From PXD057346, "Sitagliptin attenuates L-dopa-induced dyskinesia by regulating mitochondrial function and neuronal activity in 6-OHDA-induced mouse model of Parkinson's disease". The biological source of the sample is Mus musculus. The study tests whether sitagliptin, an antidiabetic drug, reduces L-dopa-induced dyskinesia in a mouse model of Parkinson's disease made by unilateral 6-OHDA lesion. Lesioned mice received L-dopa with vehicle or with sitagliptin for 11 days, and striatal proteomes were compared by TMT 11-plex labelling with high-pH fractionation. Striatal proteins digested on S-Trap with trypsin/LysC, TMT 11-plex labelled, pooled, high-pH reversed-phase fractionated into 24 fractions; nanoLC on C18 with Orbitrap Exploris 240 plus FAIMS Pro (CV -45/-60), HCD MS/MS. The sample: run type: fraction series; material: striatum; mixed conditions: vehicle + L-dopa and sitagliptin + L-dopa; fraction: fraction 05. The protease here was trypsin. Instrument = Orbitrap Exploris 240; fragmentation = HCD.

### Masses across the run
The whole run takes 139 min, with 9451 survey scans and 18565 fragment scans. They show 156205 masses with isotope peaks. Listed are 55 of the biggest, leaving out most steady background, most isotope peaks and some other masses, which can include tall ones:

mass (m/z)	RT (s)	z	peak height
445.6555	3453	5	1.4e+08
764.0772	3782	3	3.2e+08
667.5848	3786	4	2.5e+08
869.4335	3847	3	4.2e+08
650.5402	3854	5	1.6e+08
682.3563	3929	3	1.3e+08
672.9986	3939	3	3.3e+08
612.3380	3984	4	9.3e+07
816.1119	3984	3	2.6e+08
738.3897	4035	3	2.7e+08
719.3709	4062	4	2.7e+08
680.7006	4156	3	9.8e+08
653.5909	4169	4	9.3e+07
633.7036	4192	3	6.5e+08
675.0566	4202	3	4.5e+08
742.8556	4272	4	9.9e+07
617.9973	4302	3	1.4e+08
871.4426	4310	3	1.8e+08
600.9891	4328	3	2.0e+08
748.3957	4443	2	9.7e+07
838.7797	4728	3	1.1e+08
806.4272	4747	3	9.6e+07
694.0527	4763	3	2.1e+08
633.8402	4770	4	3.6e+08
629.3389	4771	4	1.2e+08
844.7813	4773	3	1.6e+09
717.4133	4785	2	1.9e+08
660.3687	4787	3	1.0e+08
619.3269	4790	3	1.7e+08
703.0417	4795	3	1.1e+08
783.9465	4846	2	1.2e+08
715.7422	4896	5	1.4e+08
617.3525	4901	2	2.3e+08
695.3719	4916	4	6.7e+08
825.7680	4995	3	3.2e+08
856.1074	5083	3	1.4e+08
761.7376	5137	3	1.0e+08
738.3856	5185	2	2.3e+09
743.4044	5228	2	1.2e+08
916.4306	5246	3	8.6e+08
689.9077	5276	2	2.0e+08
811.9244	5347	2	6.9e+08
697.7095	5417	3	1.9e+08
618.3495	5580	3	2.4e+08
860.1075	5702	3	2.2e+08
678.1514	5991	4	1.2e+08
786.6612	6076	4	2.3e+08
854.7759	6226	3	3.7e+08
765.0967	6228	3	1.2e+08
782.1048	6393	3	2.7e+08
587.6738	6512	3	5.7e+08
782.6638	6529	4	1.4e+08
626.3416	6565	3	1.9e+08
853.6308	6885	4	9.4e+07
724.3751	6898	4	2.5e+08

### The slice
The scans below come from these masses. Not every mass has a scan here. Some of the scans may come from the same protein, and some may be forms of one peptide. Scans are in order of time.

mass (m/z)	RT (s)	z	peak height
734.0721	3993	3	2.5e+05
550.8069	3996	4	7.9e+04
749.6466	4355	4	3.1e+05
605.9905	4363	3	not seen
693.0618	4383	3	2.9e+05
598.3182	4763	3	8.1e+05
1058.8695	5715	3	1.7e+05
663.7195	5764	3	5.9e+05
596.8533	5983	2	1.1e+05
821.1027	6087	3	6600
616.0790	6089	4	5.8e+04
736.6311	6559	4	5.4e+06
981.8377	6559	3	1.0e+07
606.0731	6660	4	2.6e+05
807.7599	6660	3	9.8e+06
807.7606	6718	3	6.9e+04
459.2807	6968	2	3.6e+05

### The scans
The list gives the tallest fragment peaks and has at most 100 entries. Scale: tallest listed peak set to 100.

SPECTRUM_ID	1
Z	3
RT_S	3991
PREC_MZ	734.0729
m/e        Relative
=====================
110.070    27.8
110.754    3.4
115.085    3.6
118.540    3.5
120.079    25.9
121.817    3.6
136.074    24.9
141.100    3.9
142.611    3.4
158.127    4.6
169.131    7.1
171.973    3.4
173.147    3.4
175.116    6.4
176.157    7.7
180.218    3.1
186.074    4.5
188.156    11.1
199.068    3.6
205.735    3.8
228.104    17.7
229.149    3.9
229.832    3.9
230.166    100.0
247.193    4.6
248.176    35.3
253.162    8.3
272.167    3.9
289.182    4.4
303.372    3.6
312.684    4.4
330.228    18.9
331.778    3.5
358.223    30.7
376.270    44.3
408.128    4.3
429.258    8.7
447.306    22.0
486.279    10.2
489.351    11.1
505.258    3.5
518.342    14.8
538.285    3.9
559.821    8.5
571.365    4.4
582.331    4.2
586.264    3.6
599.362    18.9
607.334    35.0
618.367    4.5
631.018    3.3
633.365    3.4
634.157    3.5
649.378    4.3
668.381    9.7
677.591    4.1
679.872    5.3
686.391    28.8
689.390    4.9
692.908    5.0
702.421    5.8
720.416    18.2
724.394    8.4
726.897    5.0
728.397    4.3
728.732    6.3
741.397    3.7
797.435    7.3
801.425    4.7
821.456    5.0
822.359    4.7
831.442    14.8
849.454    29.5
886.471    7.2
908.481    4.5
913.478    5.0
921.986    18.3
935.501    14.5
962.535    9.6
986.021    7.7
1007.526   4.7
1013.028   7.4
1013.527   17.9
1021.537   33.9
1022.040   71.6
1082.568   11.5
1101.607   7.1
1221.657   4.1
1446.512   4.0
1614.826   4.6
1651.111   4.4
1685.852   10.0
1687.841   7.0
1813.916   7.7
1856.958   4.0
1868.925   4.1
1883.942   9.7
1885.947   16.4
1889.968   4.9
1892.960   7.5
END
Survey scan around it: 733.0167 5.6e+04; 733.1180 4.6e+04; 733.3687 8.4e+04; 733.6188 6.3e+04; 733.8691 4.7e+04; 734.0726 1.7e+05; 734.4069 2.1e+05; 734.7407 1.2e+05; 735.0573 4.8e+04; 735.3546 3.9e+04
Ranked matches:
#1 (+229.16)-QAGLSYIRFSQIC(+57.02)AK(+229.16) (confidence 0.99)
Annotation: [(230.17, "tag ion"), (376.27, "y1"), (607.33, "y3"), (358.22, "b1"), (849.45, "b6"), (686.39, "b5"), (120.08, "imm F"), (136.07, "imm Y"), (447.31, "y2"), (599.36, "b4"), (330.23, "a1"), (921.99, "y14^2"), (720.42, "y4"), (831.44, "b6-18"), (935.50, "y6"), (1082.57, "y7"), (486.28, "b3"), (668.38, "b5-18"), (962.54, "b7"), (429.26, "b2"), (559.82, "b8^2"), (797.44, "b12^2"), (886.47, "y13^2"), (1101.61, "b8-17"), (728.73, "p-17^3 13C"), (821.46, "a6"), (913.48, "y14-17^2"), (801.43, "y11^2"), (571.37, "a4"), (728.40, "p-17^3"), (582.33, "b4-17")]

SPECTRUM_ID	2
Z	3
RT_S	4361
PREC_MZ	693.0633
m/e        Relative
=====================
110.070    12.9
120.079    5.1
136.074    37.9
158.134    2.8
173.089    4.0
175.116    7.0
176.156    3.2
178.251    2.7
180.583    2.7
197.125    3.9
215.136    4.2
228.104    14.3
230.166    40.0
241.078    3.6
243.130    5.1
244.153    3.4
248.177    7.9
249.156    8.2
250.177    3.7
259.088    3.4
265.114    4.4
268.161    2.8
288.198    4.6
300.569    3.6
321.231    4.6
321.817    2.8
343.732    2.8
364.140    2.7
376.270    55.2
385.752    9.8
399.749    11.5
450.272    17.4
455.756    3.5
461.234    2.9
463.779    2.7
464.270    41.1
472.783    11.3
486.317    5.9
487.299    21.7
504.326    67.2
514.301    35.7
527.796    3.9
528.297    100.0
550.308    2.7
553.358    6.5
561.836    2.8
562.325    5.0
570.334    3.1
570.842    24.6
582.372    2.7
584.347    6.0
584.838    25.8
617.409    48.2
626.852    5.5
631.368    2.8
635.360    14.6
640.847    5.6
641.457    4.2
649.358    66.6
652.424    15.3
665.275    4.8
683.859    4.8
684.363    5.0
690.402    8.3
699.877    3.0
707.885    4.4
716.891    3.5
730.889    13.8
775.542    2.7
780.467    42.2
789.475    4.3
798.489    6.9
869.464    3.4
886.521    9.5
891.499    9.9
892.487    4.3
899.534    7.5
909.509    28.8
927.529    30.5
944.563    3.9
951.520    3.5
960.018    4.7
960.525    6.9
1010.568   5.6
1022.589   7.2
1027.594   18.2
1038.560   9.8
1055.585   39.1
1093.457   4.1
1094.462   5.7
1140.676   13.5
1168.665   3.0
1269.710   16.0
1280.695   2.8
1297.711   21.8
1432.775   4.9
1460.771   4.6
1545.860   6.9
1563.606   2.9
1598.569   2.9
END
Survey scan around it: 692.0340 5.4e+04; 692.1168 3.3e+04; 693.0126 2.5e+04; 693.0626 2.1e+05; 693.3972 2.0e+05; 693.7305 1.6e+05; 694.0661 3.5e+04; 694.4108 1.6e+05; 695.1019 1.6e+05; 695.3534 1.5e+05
Ranked matches:
#1 (+229.16)-IRAVEEQIEYLQK(+229.16) (confidence 0.99)
Annotation: [(528.30, "b7^2"), (504.33, "y2"), (649.36, "b9^2"), (376.27, "y1"), (617.41, "y3"), (780.47, "y4"), (464.27, "b6^2"), (230.17, "tag ion"), (1055.59, "b7"), (136.07, "imm Y"), (927.53, "b6"), (909.51, "y5"), (584.84, "b8^2"), (1297.71, "b9"), (487.30, "y2-17"), (1027.59, "a7"), (1269.71, "a9"), (652.42, "b4-17"), (730.89, "b10^2"), (1140.68, "a8"), (399.75, "b5^2"), (891.50, "y5-18"), (1038.56, "b7-17"), (899.53, "a6"), (1022.59, "y6"), (798.49, "b5"), (553.36, "b3-17"), (486.32, "y2-18"), (640.85, "b9-17^2"), (243.13, "int. IE"), (1432.78, "a10"), (1460.77, "b10"), (892.49, "y5-17"), (215.14, "int. IE-28"), (250.18, "b2^2"), (241.08, "int. EE-18"), (455.76, "b6-17^2"), (244.15, "y2-17^2"), (259.09, "int. EE"), (1168.67, "b8"), (1280.70, "b9-17")]

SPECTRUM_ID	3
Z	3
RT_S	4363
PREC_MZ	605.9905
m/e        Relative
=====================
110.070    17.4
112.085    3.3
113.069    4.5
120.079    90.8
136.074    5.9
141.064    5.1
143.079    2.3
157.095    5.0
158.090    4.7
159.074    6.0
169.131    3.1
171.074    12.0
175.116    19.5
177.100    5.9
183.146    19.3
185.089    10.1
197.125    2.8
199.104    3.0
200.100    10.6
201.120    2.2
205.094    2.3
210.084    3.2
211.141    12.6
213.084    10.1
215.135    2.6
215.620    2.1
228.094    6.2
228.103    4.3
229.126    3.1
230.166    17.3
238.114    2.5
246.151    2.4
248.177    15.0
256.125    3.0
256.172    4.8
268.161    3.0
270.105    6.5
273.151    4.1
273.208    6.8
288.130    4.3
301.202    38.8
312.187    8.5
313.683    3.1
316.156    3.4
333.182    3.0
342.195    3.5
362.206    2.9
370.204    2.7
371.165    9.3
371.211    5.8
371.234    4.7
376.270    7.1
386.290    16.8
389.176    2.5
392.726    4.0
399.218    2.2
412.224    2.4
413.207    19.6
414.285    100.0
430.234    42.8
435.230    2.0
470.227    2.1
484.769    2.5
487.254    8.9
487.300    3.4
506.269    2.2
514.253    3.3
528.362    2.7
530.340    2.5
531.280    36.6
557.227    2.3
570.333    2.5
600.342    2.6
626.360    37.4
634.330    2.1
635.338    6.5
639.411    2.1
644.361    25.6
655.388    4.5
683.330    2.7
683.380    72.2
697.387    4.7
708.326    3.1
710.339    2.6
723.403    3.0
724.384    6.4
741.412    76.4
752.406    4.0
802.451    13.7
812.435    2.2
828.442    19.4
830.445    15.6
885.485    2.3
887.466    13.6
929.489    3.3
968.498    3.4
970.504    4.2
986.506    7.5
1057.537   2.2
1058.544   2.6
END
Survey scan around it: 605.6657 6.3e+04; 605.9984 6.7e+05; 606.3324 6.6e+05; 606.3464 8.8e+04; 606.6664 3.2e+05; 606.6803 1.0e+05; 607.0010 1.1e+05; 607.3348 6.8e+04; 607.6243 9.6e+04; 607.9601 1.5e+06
Ranked matches:
#1 (+229.16)-AIPN(+0.98)GFGTSPLTPSAR (confidence 0.99)
Annotation: [(414.29, "b2"), (120.08, "imm F"), (741.41, "y7"), (683.38, "b5"), (430.23, "y4"), (301.20, "b1"), (626.36, "b4"), (531.28, "y5"), (644.36, "y6"), (413.21, "y4-17"), (175.12, "y1"), (828.44, "y8"), (183.15, "int. IP-28"), (230.17, "tag ion"), (386.29, "a2"), (830.45, "b6"), (802.45, "a6"), (887.47, "b7"), (211.14, "int. IP"), (185.09, "int. SP"), (213.08, "int. PN(+0.98)"), (312.19, "int. PLT"), (986.51, "y10"), (273.21, "a1"), (270.11, "int. PN(+0.98)G"), (724.38, "y7-17"), (159.07, "int. GT"), (177.10, "int. GF-28"), (371.21, "y7^2"), (141.06, "int. GT-18"), (157.10, "int. SP-28"), (158.09, "y1-17"), (655.39, "a5"), (970.50, "b8-18"), (316.16, "y3-17"), (968.50, "y10-18"), (929.49, "y9"), (514.25, "y5-17"), (112.09, "imm R-17"), (229.13, "y2-17"), (313.68, "y6-18^2"), (199.10, "int. TP"), (723.40, "y7-18"), (256.13, "int. PSA"), (333.18, "y3"), (362.21, "y7-18^2"), (197.13, "int. LT-18"), (215.14, "int. LT"), (1058.54, "b9-18 13C"), (238.11, "int. PSA-18"), (246.15, "y2"), (412.22, "y4-18"), (205.09, "int. GF"), (399.22, "int. TSPL"), (1057.54, "b9-18"), (812.44, "b6-18"), (215.62, "y4^2")]

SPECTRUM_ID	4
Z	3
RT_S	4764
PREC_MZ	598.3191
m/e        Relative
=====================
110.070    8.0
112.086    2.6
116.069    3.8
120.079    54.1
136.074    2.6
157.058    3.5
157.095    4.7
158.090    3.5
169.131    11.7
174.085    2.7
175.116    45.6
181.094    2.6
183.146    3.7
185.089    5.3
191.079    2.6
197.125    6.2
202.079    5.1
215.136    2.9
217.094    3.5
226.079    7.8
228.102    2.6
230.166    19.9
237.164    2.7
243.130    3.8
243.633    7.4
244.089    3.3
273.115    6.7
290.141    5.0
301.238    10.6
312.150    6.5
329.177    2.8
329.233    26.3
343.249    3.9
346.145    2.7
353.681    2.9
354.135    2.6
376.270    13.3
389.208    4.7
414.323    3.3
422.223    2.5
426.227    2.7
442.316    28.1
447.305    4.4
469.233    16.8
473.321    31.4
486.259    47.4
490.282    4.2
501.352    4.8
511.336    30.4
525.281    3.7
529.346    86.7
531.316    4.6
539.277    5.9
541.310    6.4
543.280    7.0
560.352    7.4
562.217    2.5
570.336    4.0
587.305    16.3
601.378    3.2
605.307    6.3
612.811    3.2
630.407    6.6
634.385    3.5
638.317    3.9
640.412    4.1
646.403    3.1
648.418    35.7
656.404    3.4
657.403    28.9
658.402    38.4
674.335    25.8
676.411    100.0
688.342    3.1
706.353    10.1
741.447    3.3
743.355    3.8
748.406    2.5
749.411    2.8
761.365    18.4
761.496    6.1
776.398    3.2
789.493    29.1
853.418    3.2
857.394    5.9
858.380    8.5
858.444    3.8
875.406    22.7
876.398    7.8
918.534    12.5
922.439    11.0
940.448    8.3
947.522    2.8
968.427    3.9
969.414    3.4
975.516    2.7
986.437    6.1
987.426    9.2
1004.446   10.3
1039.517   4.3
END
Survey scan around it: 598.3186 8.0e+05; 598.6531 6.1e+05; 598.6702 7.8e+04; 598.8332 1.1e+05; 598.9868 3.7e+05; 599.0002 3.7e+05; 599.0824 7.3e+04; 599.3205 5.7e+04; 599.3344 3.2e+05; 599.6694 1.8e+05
Ranked matches:
#1 (+229.16)-VISFIENSSTPVDR (confidence 0.99)
Annotation: [(676.41, "b4"), (529.35, "b3"), (120.08, "imm F"), (486.26, "y4"), (175.12, "y1"), (658.40, "b4-18"), (648.42, "a4"), (511.34, "b3-18"), (789.49, "b5"), (442.32, "b2"), (329.23, "b1"), (674.34, "y6"), (875.41, "y8"), (230.17, "tag ion"), (761.37, "y7"), (469.23, "y4-17"), (587.31, "y5"), (918.53, "b6"), (169.13, "int. PV-28"), (301.24, "a1"), (1004.45, "y9"), (987.43, "y9-17"), (858.38, "y8-17"), (226.08, "int. EN-18"), (243.63, "y4^2"), (273.12, "y2-17"), (312.15, "int. PVD"), (197.13, "int. PV"), (761.50, "a5"), (986.44, "y9-18"), (857.39, "y8-18"), (202.08, "int. NS"), (290.14, "y2"), (501.35, "a3"), (389.21, "y3"), (243.13, "int. IE"), (743.36, "y7-18"), (158.09, "y1-17"), (244.09, "int. EN"), (414.32, "a2"), (215.14, "int. IE-28"), (174.09, "int. NS-28"), (112.09, "imm R-17")]

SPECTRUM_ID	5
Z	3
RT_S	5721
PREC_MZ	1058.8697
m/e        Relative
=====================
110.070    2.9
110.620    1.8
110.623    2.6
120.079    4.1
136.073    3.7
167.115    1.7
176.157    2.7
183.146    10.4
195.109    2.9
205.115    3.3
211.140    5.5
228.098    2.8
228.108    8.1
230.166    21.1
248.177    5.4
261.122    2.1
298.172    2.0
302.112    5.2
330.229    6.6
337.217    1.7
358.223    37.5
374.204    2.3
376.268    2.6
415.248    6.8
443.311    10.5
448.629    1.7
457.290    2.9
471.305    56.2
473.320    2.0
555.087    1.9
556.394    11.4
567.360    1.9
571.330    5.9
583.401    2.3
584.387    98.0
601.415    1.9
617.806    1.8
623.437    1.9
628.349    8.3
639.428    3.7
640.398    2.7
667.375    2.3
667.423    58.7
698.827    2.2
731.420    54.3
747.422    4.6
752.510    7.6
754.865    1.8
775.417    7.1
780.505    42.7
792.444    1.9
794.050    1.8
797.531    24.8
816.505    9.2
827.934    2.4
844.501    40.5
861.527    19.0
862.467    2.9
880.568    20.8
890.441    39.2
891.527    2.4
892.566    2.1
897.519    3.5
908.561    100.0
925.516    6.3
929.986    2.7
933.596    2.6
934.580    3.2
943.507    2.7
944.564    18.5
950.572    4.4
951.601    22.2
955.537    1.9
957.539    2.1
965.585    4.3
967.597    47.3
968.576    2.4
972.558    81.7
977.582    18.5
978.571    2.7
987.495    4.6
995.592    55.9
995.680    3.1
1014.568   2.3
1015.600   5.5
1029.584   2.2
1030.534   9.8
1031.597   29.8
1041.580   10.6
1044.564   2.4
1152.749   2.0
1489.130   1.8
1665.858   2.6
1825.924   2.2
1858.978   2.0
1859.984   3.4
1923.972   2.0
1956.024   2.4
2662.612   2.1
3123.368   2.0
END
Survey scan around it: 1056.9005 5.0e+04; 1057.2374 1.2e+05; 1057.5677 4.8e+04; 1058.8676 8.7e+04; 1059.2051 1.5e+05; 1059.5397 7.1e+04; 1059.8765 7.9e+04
Ranked matches:
#1 (+229.16)-GAVNGFDPAPPPPGLGSSRPSSAPGM(+15.99)LPLSV (confidence 0.90)
Annotation: [(890.44, "b7"), (358.22, "b2"), (230.17, "tag ion"), (628.35, "b5"), (775.42, "b6"), (415.25, "y4"), (330.23, "a2"), (571.33, "b4"), (987.50, "b8"), (747.42, "a6"), (120.08, "imm F"), (1859.98, "y20-64 13C"), (205.12, "y2"), (457.29, "b3"), (1956.02, "y21-64"), (1825.92, "y19"), (1858.98, "y20-64")]

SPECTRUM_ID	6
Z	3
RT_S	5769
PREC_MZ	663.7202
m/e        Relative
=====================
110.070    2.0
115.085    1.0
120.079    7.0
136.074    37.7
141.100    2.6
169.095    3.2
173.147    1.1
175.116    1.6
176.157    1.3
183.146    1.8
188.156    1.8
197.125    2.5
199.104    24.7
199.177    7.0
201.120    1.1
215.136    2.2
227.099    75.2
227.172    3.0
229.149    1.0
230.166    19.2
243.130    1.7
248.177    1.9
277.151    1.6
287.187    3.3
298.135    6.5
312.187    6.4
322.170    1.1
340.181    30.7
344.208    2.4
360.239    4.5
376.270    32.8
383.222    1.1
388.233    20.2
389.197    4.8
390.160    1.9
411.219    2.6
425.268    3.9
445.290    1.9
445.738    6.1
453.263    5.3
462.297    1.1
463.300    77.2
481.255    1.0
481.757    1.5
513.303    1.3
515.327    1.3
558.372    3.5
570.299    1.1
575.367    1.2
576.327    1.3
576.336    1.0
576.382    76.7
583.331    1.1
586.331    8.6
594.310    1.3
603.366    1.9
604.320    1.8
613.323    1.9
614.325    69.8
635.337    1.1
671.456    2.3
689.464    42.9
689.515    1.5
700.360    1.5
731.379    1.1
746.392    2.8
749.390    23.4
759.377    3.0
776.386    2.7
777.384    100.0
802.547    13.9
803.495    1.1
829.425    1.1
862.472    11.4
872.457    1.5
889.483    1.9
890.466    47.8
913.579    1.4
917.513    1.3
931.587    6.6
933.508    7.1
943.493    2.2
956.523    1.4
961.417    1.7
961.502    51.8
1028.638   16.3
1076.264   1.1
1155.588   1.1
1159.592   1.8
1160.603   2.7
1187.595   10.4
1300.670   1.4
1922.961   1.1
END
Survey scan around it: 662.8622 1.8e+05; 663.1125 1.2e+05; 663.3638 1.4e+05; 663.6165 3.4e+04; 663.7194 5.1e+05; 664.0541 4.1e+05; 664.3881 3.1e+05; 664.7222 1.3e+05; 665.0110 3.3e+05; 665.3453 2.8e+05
Ranked matches:
#1 (+229.16)-GTPEYLAPEIILSK(+229.16) (confidence 0.99)
Annotation: [(777.38, "b5"), (463.30, "y2"), (576.38, "y3"), (227.10, "int. PE"), (614.33, "b4"), (961.50, "b7"), (890.47, "b6"), (689.46, "y4"), (136.07, "imm Y"), (376.27, "y1"), (340.18, "int. PEI"), (199.10, "int. TP"), (749.39, "a5"), (388.23, "b2"), (230.17, "tag ion"), (1028.64, "y7"), (802.55, "y5"), (862.47, "a6"), (1187.60, "b9"), (586.33, "a4"), (933.51, "a7"), (199.18, "int. II-28"), (931.59, "y6"), (298.14, "int. APE"), (453.26, "int. PEII"), (360.24, "a2"), (558.37, "y3-18"), (287.19, "b1"), (169.10, "int. AP"), (227.17, "int. II"), (759.38, "b5-18"), (411.22, "int. LAPE"), (141.10, "int. AP-28"), (671.46, "y4-18"), (215.14, "int. EI-28"), (943.49, "b7-18"), (390.16, "int. PEY"), (445.29, "y2-18"), (243.13, "int. EI"), (277.15, "int. YL"), (872.46, "b6-18"), (913.58, "y6-18"), (1300.67, "b10"), (322.17, "int. PEI-18"), (201.12, "int. LS")]

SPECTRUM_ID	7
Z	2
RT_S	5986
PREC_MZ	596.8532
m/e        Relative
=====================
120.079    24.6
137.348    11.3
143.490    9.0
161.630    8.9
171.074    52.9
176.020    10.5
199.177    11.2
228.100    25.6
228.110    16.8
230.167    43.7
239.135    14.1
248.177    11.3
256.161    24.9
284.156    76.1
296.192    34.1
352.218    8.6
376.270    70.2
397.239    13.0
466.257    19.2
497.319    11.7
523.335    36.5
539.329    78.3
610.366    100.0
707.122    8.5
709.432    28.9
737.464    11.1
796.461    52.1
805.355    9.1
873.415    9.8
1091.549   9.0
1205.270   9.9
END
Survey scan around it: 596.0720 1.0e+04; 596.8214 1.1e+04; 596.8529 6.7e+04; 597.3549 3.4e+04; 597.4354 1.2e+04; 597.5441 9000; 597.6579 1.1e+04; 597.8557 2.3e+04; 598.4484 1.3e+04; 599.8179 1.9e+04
Ranked matches: not identified

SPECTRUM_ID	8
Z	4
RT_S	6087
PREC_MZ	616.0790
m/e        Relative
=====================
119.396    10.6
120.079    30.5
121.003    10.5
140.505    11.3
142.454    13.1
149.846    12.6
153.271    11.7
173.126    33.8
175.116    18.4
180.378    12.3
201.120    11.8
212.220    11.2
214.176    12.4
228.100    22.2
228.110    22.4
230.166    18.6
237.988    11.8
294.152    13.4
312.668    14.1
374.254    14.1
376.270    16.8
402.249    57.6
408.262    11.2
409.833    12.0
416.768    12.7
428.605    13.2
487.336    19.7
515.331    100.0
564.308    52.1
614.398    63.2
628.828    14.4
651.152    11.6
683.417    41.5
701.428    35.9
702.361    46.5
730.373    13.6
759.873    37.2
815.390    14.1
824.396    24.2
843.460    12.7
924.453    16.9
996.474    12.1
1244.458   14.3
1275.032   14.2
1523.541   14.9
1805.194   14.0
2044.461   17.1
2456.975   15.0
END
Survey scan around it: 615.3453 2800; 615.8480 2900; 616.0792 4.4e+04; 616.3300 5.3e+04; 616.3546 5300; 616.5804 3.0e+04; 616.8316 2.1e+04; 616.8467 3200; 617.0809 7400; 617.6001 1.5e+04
Ranked matches:
#1 (+229.16)-ATIVSLEDFEQRLNQAIER (confidence 0.99)
Annotation: [(515.33, "b3"), (614.40, "b4"), (402.25, "b2"), (564.31, "y9^2"), (702.36, "y11^2"), (683.42, "b5-18"), (759.87, "y12^2"), (701.43, "b5"), (173.13, "int. SL-28"), (120.08, "imm F"), (824.40, "y13^2"), (487.34, "a3"), (230.17, "tag ion"), (175.12, "y1"), (924.45, "y15^2"), (628.83, "y10^2"), (374.25, "a2"), (815.39, "y13-18^2"), (730.37, "y6"), (843.46, "y7"), (201.12, "int. SL")]

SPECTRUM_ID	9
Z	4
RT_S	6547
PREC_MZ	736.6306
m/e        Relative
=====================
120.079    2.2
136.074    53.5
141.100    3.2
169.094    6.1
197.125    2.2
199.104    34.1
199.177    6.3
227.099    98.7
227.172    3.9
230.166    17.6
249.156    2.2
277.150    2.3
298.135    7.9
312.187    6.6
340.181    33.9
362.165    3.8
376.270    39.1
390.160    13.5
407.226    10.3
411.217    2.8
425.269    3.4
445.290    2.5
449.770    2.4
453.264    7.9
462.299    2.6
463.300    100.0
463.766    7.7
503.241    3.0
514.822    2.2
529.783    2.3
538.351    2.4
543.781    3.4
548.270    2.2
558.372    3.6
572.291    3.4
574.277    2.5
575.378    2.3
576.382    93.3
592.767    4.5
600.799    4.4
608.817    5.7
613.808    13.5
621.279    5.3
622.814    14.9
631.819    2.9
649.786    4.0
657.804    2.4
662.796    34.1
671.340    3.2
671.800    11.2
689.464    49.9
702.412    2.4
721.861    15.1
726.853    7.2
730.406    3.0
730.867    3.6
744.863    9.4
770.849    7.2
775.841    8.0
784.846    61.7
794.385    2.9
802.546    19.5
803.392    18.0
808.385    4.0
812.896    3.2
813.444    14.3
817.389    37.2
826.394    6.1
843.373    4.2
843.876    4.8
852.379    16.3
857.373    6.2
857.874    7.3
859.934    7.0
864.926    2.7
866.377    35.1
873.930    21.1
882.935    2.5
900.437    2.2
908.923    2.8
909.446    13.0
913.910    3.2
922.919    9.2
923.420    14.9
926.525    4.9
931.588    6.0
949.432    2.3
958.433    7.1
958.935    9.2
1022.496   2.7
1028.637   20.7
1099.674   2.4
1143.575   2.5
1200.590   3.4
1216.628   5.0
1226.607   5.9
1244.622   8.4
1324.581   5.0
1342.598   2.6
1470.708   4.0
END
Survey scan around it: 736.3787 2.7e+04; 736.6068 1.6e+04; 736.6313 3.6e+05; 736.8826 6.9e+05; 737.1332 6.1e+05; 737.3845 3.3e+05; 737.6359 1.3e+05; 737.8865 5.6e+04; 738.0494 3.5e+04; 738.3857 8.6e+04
Against scan 6, the neutral mass is about 954.35 Da heavier. The peaks in common include scan 6's y1, y2, y3, y4, y5, y6 and y7. Shifted by that mass: that scan's b2 to 1342.60 (b9 here).
Ranked matches:
#1 (+229.16)-GRTWT(+79.97)LC(+57.02)GTPEYLAPEIILSK(+229.16) (confidence 0.98)
Annotation: [(463.30, "y2"), (227.10, "int. PE"), (576.38, "y3"), (784.85, "b11^2"), (136.07, "imm Y"), (689.46, "y4"), (376.27, "y1"), (817.39, "b12-98^2"), (866.38, "b12^2"), (199.10, "int. TP"), (662.80, "b9-18^2"), (340.18, "int. PEI"), (873.93, "b13-98^2"), (1028.64, "y7"), (802.55, "y5"), (230.17, "tag ion"), (622.81, "b9-98^2"), (923.42, "b13^2 13C"), (813.44, "b5-98"), (390.16, "int. PEY"), (909.45, "b14-98^2"), (671.80, "b9^2"), (407.23, "b5-98^2"), (958.94, "b14^2 13C"), (922.92, "b13^2"), (1244.62, "b9-98"), (775.84, "b11-18^2"), (453.26, "int. PEII"), (298.14, "int. APE"), (463.77, "b6-98^2"), (857.87, "b12-18^2 13C"), (958.43, "b14^2"), (199.18, "int. II-28"), (857.37, "b12-18^2"), (169.09, "int. AP"), (931.59, "y6"), (621.28, "b8^2"), (1324.58, "b9-18"), (926.53, "b6-98"), (592.77, "b7^2"), (600.80, "y18^4"), (1470.71, "b11-98"), (227.17, "int. II"), (558.37, "y3-18"), (543.78, "b7-98^2"), (1200.59, "y18^2"), (572.29, "b8-98^2"), (671.34, "b10-98^2"), (141.10, "int. AP-28"), (913.91, "b13-18^2"), (503.24, "int. PEYL"), (730.41, "b4"), (411.22, "int. LAPE"), (1022.50, "b16-98^2"), (1342.60, "b9"), (1143.58, "b8-98"), (445.29, "y2-18"), (574.28, "int. PEYLA"), (702.41, "a4"), (1099.67, "y8"), (949.43, "b14-18^2"), (277.15, "int. YL"), (514.82, "y7^2"), (249.16, "int. YL-28")]

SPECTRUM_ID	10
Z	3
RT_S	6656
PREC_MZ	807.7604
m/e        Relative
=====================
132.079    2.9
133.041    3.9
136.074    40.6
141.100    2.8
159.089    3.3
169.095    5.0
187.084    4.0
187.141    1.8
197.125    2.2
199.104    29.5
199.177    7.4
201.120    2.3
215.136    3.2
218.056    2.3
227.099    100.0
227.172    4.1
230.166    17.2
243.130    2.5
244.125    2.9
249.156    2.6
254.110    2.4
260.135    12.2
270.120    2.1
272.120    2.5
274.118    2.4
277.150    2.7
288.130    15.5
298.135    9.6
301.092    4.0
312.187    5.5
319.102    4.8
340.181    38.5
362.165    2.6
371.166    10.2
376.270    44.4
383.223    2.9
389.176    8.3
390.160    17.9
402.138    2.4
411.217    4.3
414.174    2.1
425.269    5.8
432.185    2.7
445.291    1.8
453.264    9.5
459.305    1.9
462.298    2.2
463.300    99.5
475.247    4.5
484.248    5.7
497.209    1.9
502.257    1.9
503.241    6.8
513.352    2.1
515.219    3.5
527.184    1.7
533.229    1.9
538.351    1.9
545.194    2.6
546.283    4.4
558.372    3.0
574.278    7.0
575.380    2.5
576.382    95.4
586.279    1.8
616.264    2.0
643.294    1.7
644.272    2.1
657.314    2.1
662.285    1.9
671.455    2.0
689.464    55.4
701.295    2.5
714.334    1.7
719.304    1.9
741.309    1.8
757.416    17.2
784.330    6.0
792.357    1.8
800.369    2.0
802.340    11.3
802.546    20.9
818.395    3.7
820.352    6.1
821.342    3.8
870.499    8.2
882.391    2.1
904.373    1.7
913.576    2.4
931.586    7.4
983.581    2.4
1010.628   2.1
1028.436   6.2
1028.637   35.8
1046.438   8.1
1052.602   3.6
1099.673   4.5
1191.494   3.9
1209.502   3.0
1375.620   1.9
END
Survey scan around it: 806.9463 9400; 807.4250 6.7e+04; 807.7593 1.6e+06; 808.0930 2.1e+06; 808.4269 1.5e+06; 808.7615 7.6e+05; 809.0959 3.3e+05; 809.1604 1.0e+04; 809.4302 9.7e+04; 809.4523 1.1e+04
Compared with scan 6, the neutral mass is about 432.12 Da heavier. Recurring here: scan 6's y1, y2, y3, y4, y5, y6 and y7. Shifted by that mass: scan 6's b1 to 719.30 (b6 here), b2 to 820.35 (b7 here), b4 to 1046.44 (b9 here), b5 to 1209.50 (b10 here).
Ranked matches:
#1 TWTLC(+57.02)GTPEYLAPEIILSK(+229.16) (confidence 0.99)
Annotation: [(227.10, "int. PE"), (463.30, "y2"), (576.38, "y3"), (689.46, "y4"), (376.27, "y1"), (136.07, "imm Y"), (340.18, "int. PEI"), (1028.64, "y7"), (199.10, "int. TP"), (802.55, "y5"), (390.16, "int. PEY"), (230.17, "tag ion"), (288.13, "b2"), (260.14, "a2"), (802.34, "b7-18"), (371.17, "b3-18"), (298.14, "int. APE"), (453.26, "int. PEII"), (389.18, "b3"), (1046.44, "b9"), (931.59, "y6"), (199.18, "int. II-28"), (574.28, "int. PEYLA"), (503.24, "int. PEYL"), (1028.44, "b9-18"), (820.35, "b7"), (484.25, "b4-18"), (169.10, "int. AP"), (319.10, "int. C(+57.02)GT"), (1099.67, "y8"), (411.22, "int. LAPE"), (227.17, "int. II"), (301.09, "int. C(+57.02)GT-18"), (1191.49, "b10-18"), (133.04, "imm C(cam)"), (159.09, "imm W"), (215.14, "int. TL"), (1209.50, "b10"), (558.37, "y3-18"), (141.10, "int. AP-28"), (277.15, "int. YL"), (432.19, "int. TLC(+57.02)G"), (249.16, "int. YL-28"), (243.13, "int. EI"), (701.30, "b6-18"), (913.58, "y6-18"), (274.12, "int. LC(+57.02)"), (218.06, "int. C(+57.02)G"), (201.12, "int. LS"), (197.13, "int. TL-18"), (1010.63, "y7-18"), (644.27, "b5-18"), (270.12, "b2-18"), (671.46, "y4-18"), (662.29, "b5"), (1375.62, "b12-18"), (719.30, "b6"), (502.26, "b4"), (187.14, "int. TL-28"), (445.29, "y2-18"), (792.36, "a7")]

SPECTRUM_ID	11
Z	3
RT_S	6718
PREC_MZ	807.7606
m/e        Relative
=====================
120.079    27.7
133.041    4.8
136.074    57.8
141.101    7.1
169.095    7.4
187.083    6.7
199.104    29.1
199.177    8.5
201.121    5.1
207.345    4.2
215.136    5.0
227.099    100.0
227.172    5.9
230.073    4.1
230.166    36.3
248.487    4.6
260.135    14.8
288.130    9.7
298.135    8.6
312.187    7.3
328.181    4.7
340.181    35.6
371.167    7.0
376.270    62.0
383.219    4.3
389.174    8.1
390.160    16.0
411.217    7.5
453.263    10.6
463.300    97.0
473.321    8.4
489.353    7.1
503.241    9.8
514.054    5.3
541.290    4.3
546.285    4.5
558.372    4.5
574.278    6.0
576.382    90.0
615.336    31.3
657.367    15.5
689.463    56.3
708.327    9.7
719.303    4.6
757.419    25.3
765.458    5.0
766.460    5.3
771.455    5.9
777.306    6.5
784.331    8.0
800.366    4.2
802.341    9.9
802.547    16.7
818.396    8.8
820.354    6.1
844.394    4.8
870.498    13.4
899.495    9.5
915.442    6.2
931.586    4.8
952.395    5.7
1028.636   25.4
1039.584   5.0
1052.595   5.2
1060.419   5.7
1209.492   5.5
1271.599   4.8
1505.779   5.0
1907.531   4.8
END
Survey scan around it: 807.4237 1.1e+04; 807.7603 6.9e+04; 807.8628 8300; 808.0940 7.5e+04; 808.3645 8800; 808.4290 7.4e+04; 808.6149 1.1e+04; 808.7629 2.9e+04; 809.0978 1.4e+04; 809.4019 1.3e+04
Same precursor as scan 10. Shared peaks include that scan's b7, y1, y2, y3, y4, y5, y6 and y7.
Ranked matches:
#1 TWTLC(+57.02)GTPEYLAPEIILSK(+229.16) (confidence 0.99)
Annotation: [(227.10, "int. PE"), (463.30, "y2"), (576.38, "y3"), (376.27, "y1"), (136.07, "imm Y"), (689.46, "y4"), (230.17, "tag ion"), (340.18, "int. PEI"), (199.10, "int. TP"), (1028.64, "y7"), (802.55, "y5"), (390.16, "int. PEY"), (260.14, "a2"), (453.26, "int. PEII"), (802.34, "b7-18"), (503.24, "int. PEYL"), (288.13, "b2"), (298.14, "int. APE"), (199.18, "int. II-28"), (389.17, "b3"), (411.22, "int. LAPE"), (169.10, "int. AP"), (141.10, "int. AP-28"), (371.17, "b3-18"), (820.35, "b7"), (574.28, "int. PEYLA"), (227.17, "int. II"), (201.12, "int. LS"), (215.14, "int. TL"), (931.59, "y6"), (133.04, "imm C(cam)"), (719.30, "b6"), (558.37, "y3-18")]

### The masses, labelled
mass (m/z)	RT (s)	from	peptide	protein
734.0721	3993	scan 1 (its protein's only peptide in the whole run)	(+229.16)-QAGLSYIRFSQIC(+57.02)AK(+229.16)	Atp5f1e (rests on one peptide)
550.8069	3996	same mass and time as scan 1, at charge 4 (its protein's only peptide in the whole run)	(+229.16)-QAGLSYIRFSQIC(+57.02)AK(+229.16)	Atp5f1e (rests on one peptide)
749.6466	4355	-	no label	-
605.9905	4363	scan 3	(+229.16)-AIPN(+0.98)GFGTSPLTPSAR	Ndel1
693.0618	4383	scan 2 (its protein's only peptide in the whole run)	(+229.16)-IRAVEEQIEYLQK(+229.16)	Rnf20 (rests on one peptide)
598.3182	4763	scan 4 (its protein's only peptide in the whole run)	(+229.16)-VISFIENSSTPVDR	Tbc1d23 (rests on one peptide)
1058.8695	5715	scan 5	(+229.16)-GAVNGFDPAPPPPGLGSSRPSSAPGM(+15.99)LPLSV	Ndel1
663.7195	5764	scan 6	(+229.16)-GTPEYLAPEIILSK(+229.16)	Prkacb (or a close relative)
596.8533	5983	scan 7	no label	-
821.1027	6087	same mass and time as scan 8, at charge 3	(+229.16)-ATIVSLEDFEQRLNQAIER	Ndel1
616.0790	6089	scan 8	(+229.16)-ATIVSLEDFEQRLNQAIER	Ndel1
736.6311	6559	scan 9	(+229.16)-GRTWT(+79.97)LC(+57.02)GTPEYLAPEIILSK(+229.16)	Prkacb (or a close relative)
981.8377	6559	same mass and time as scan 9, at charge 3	(+229.16)-GRTWT(+79.97)LC(+57.02)GTPEYLAPEIILSK(+229.16)	Prkacb (or a close relative)
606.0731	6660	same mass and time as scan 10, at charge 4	TWTLC(+57.02)GTPEYLAPEIILSK(+229.16)	Prkacb (or a close relative)
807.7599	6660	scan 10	TWTLC(+57.02)GTPEYLAPEIILSK(+229.16)	Prkacb (or a close relative)
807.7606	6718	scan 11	TWTLC(+57.02)GTPEYLAPEIILSK(+229.16)	Prkacb (or a close relative)
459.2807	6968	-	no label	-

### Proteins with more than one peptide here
- Scans 3, 5 and 8: 3 peptides of Nuclear distribution protein nudE-like 1 (Ndel1, Q9ERR1). These scans cover residues 131-149, 234-249 and 315-345 of its 345 residues.
- Scans 6, 9, 10 and 11: 3 peptides of cAMP-dependent protein kinase catalytic subunit beta (Prkacb, P68181). These scans cover residues 194-214 of its 351 residues. Each could also come from a close relative.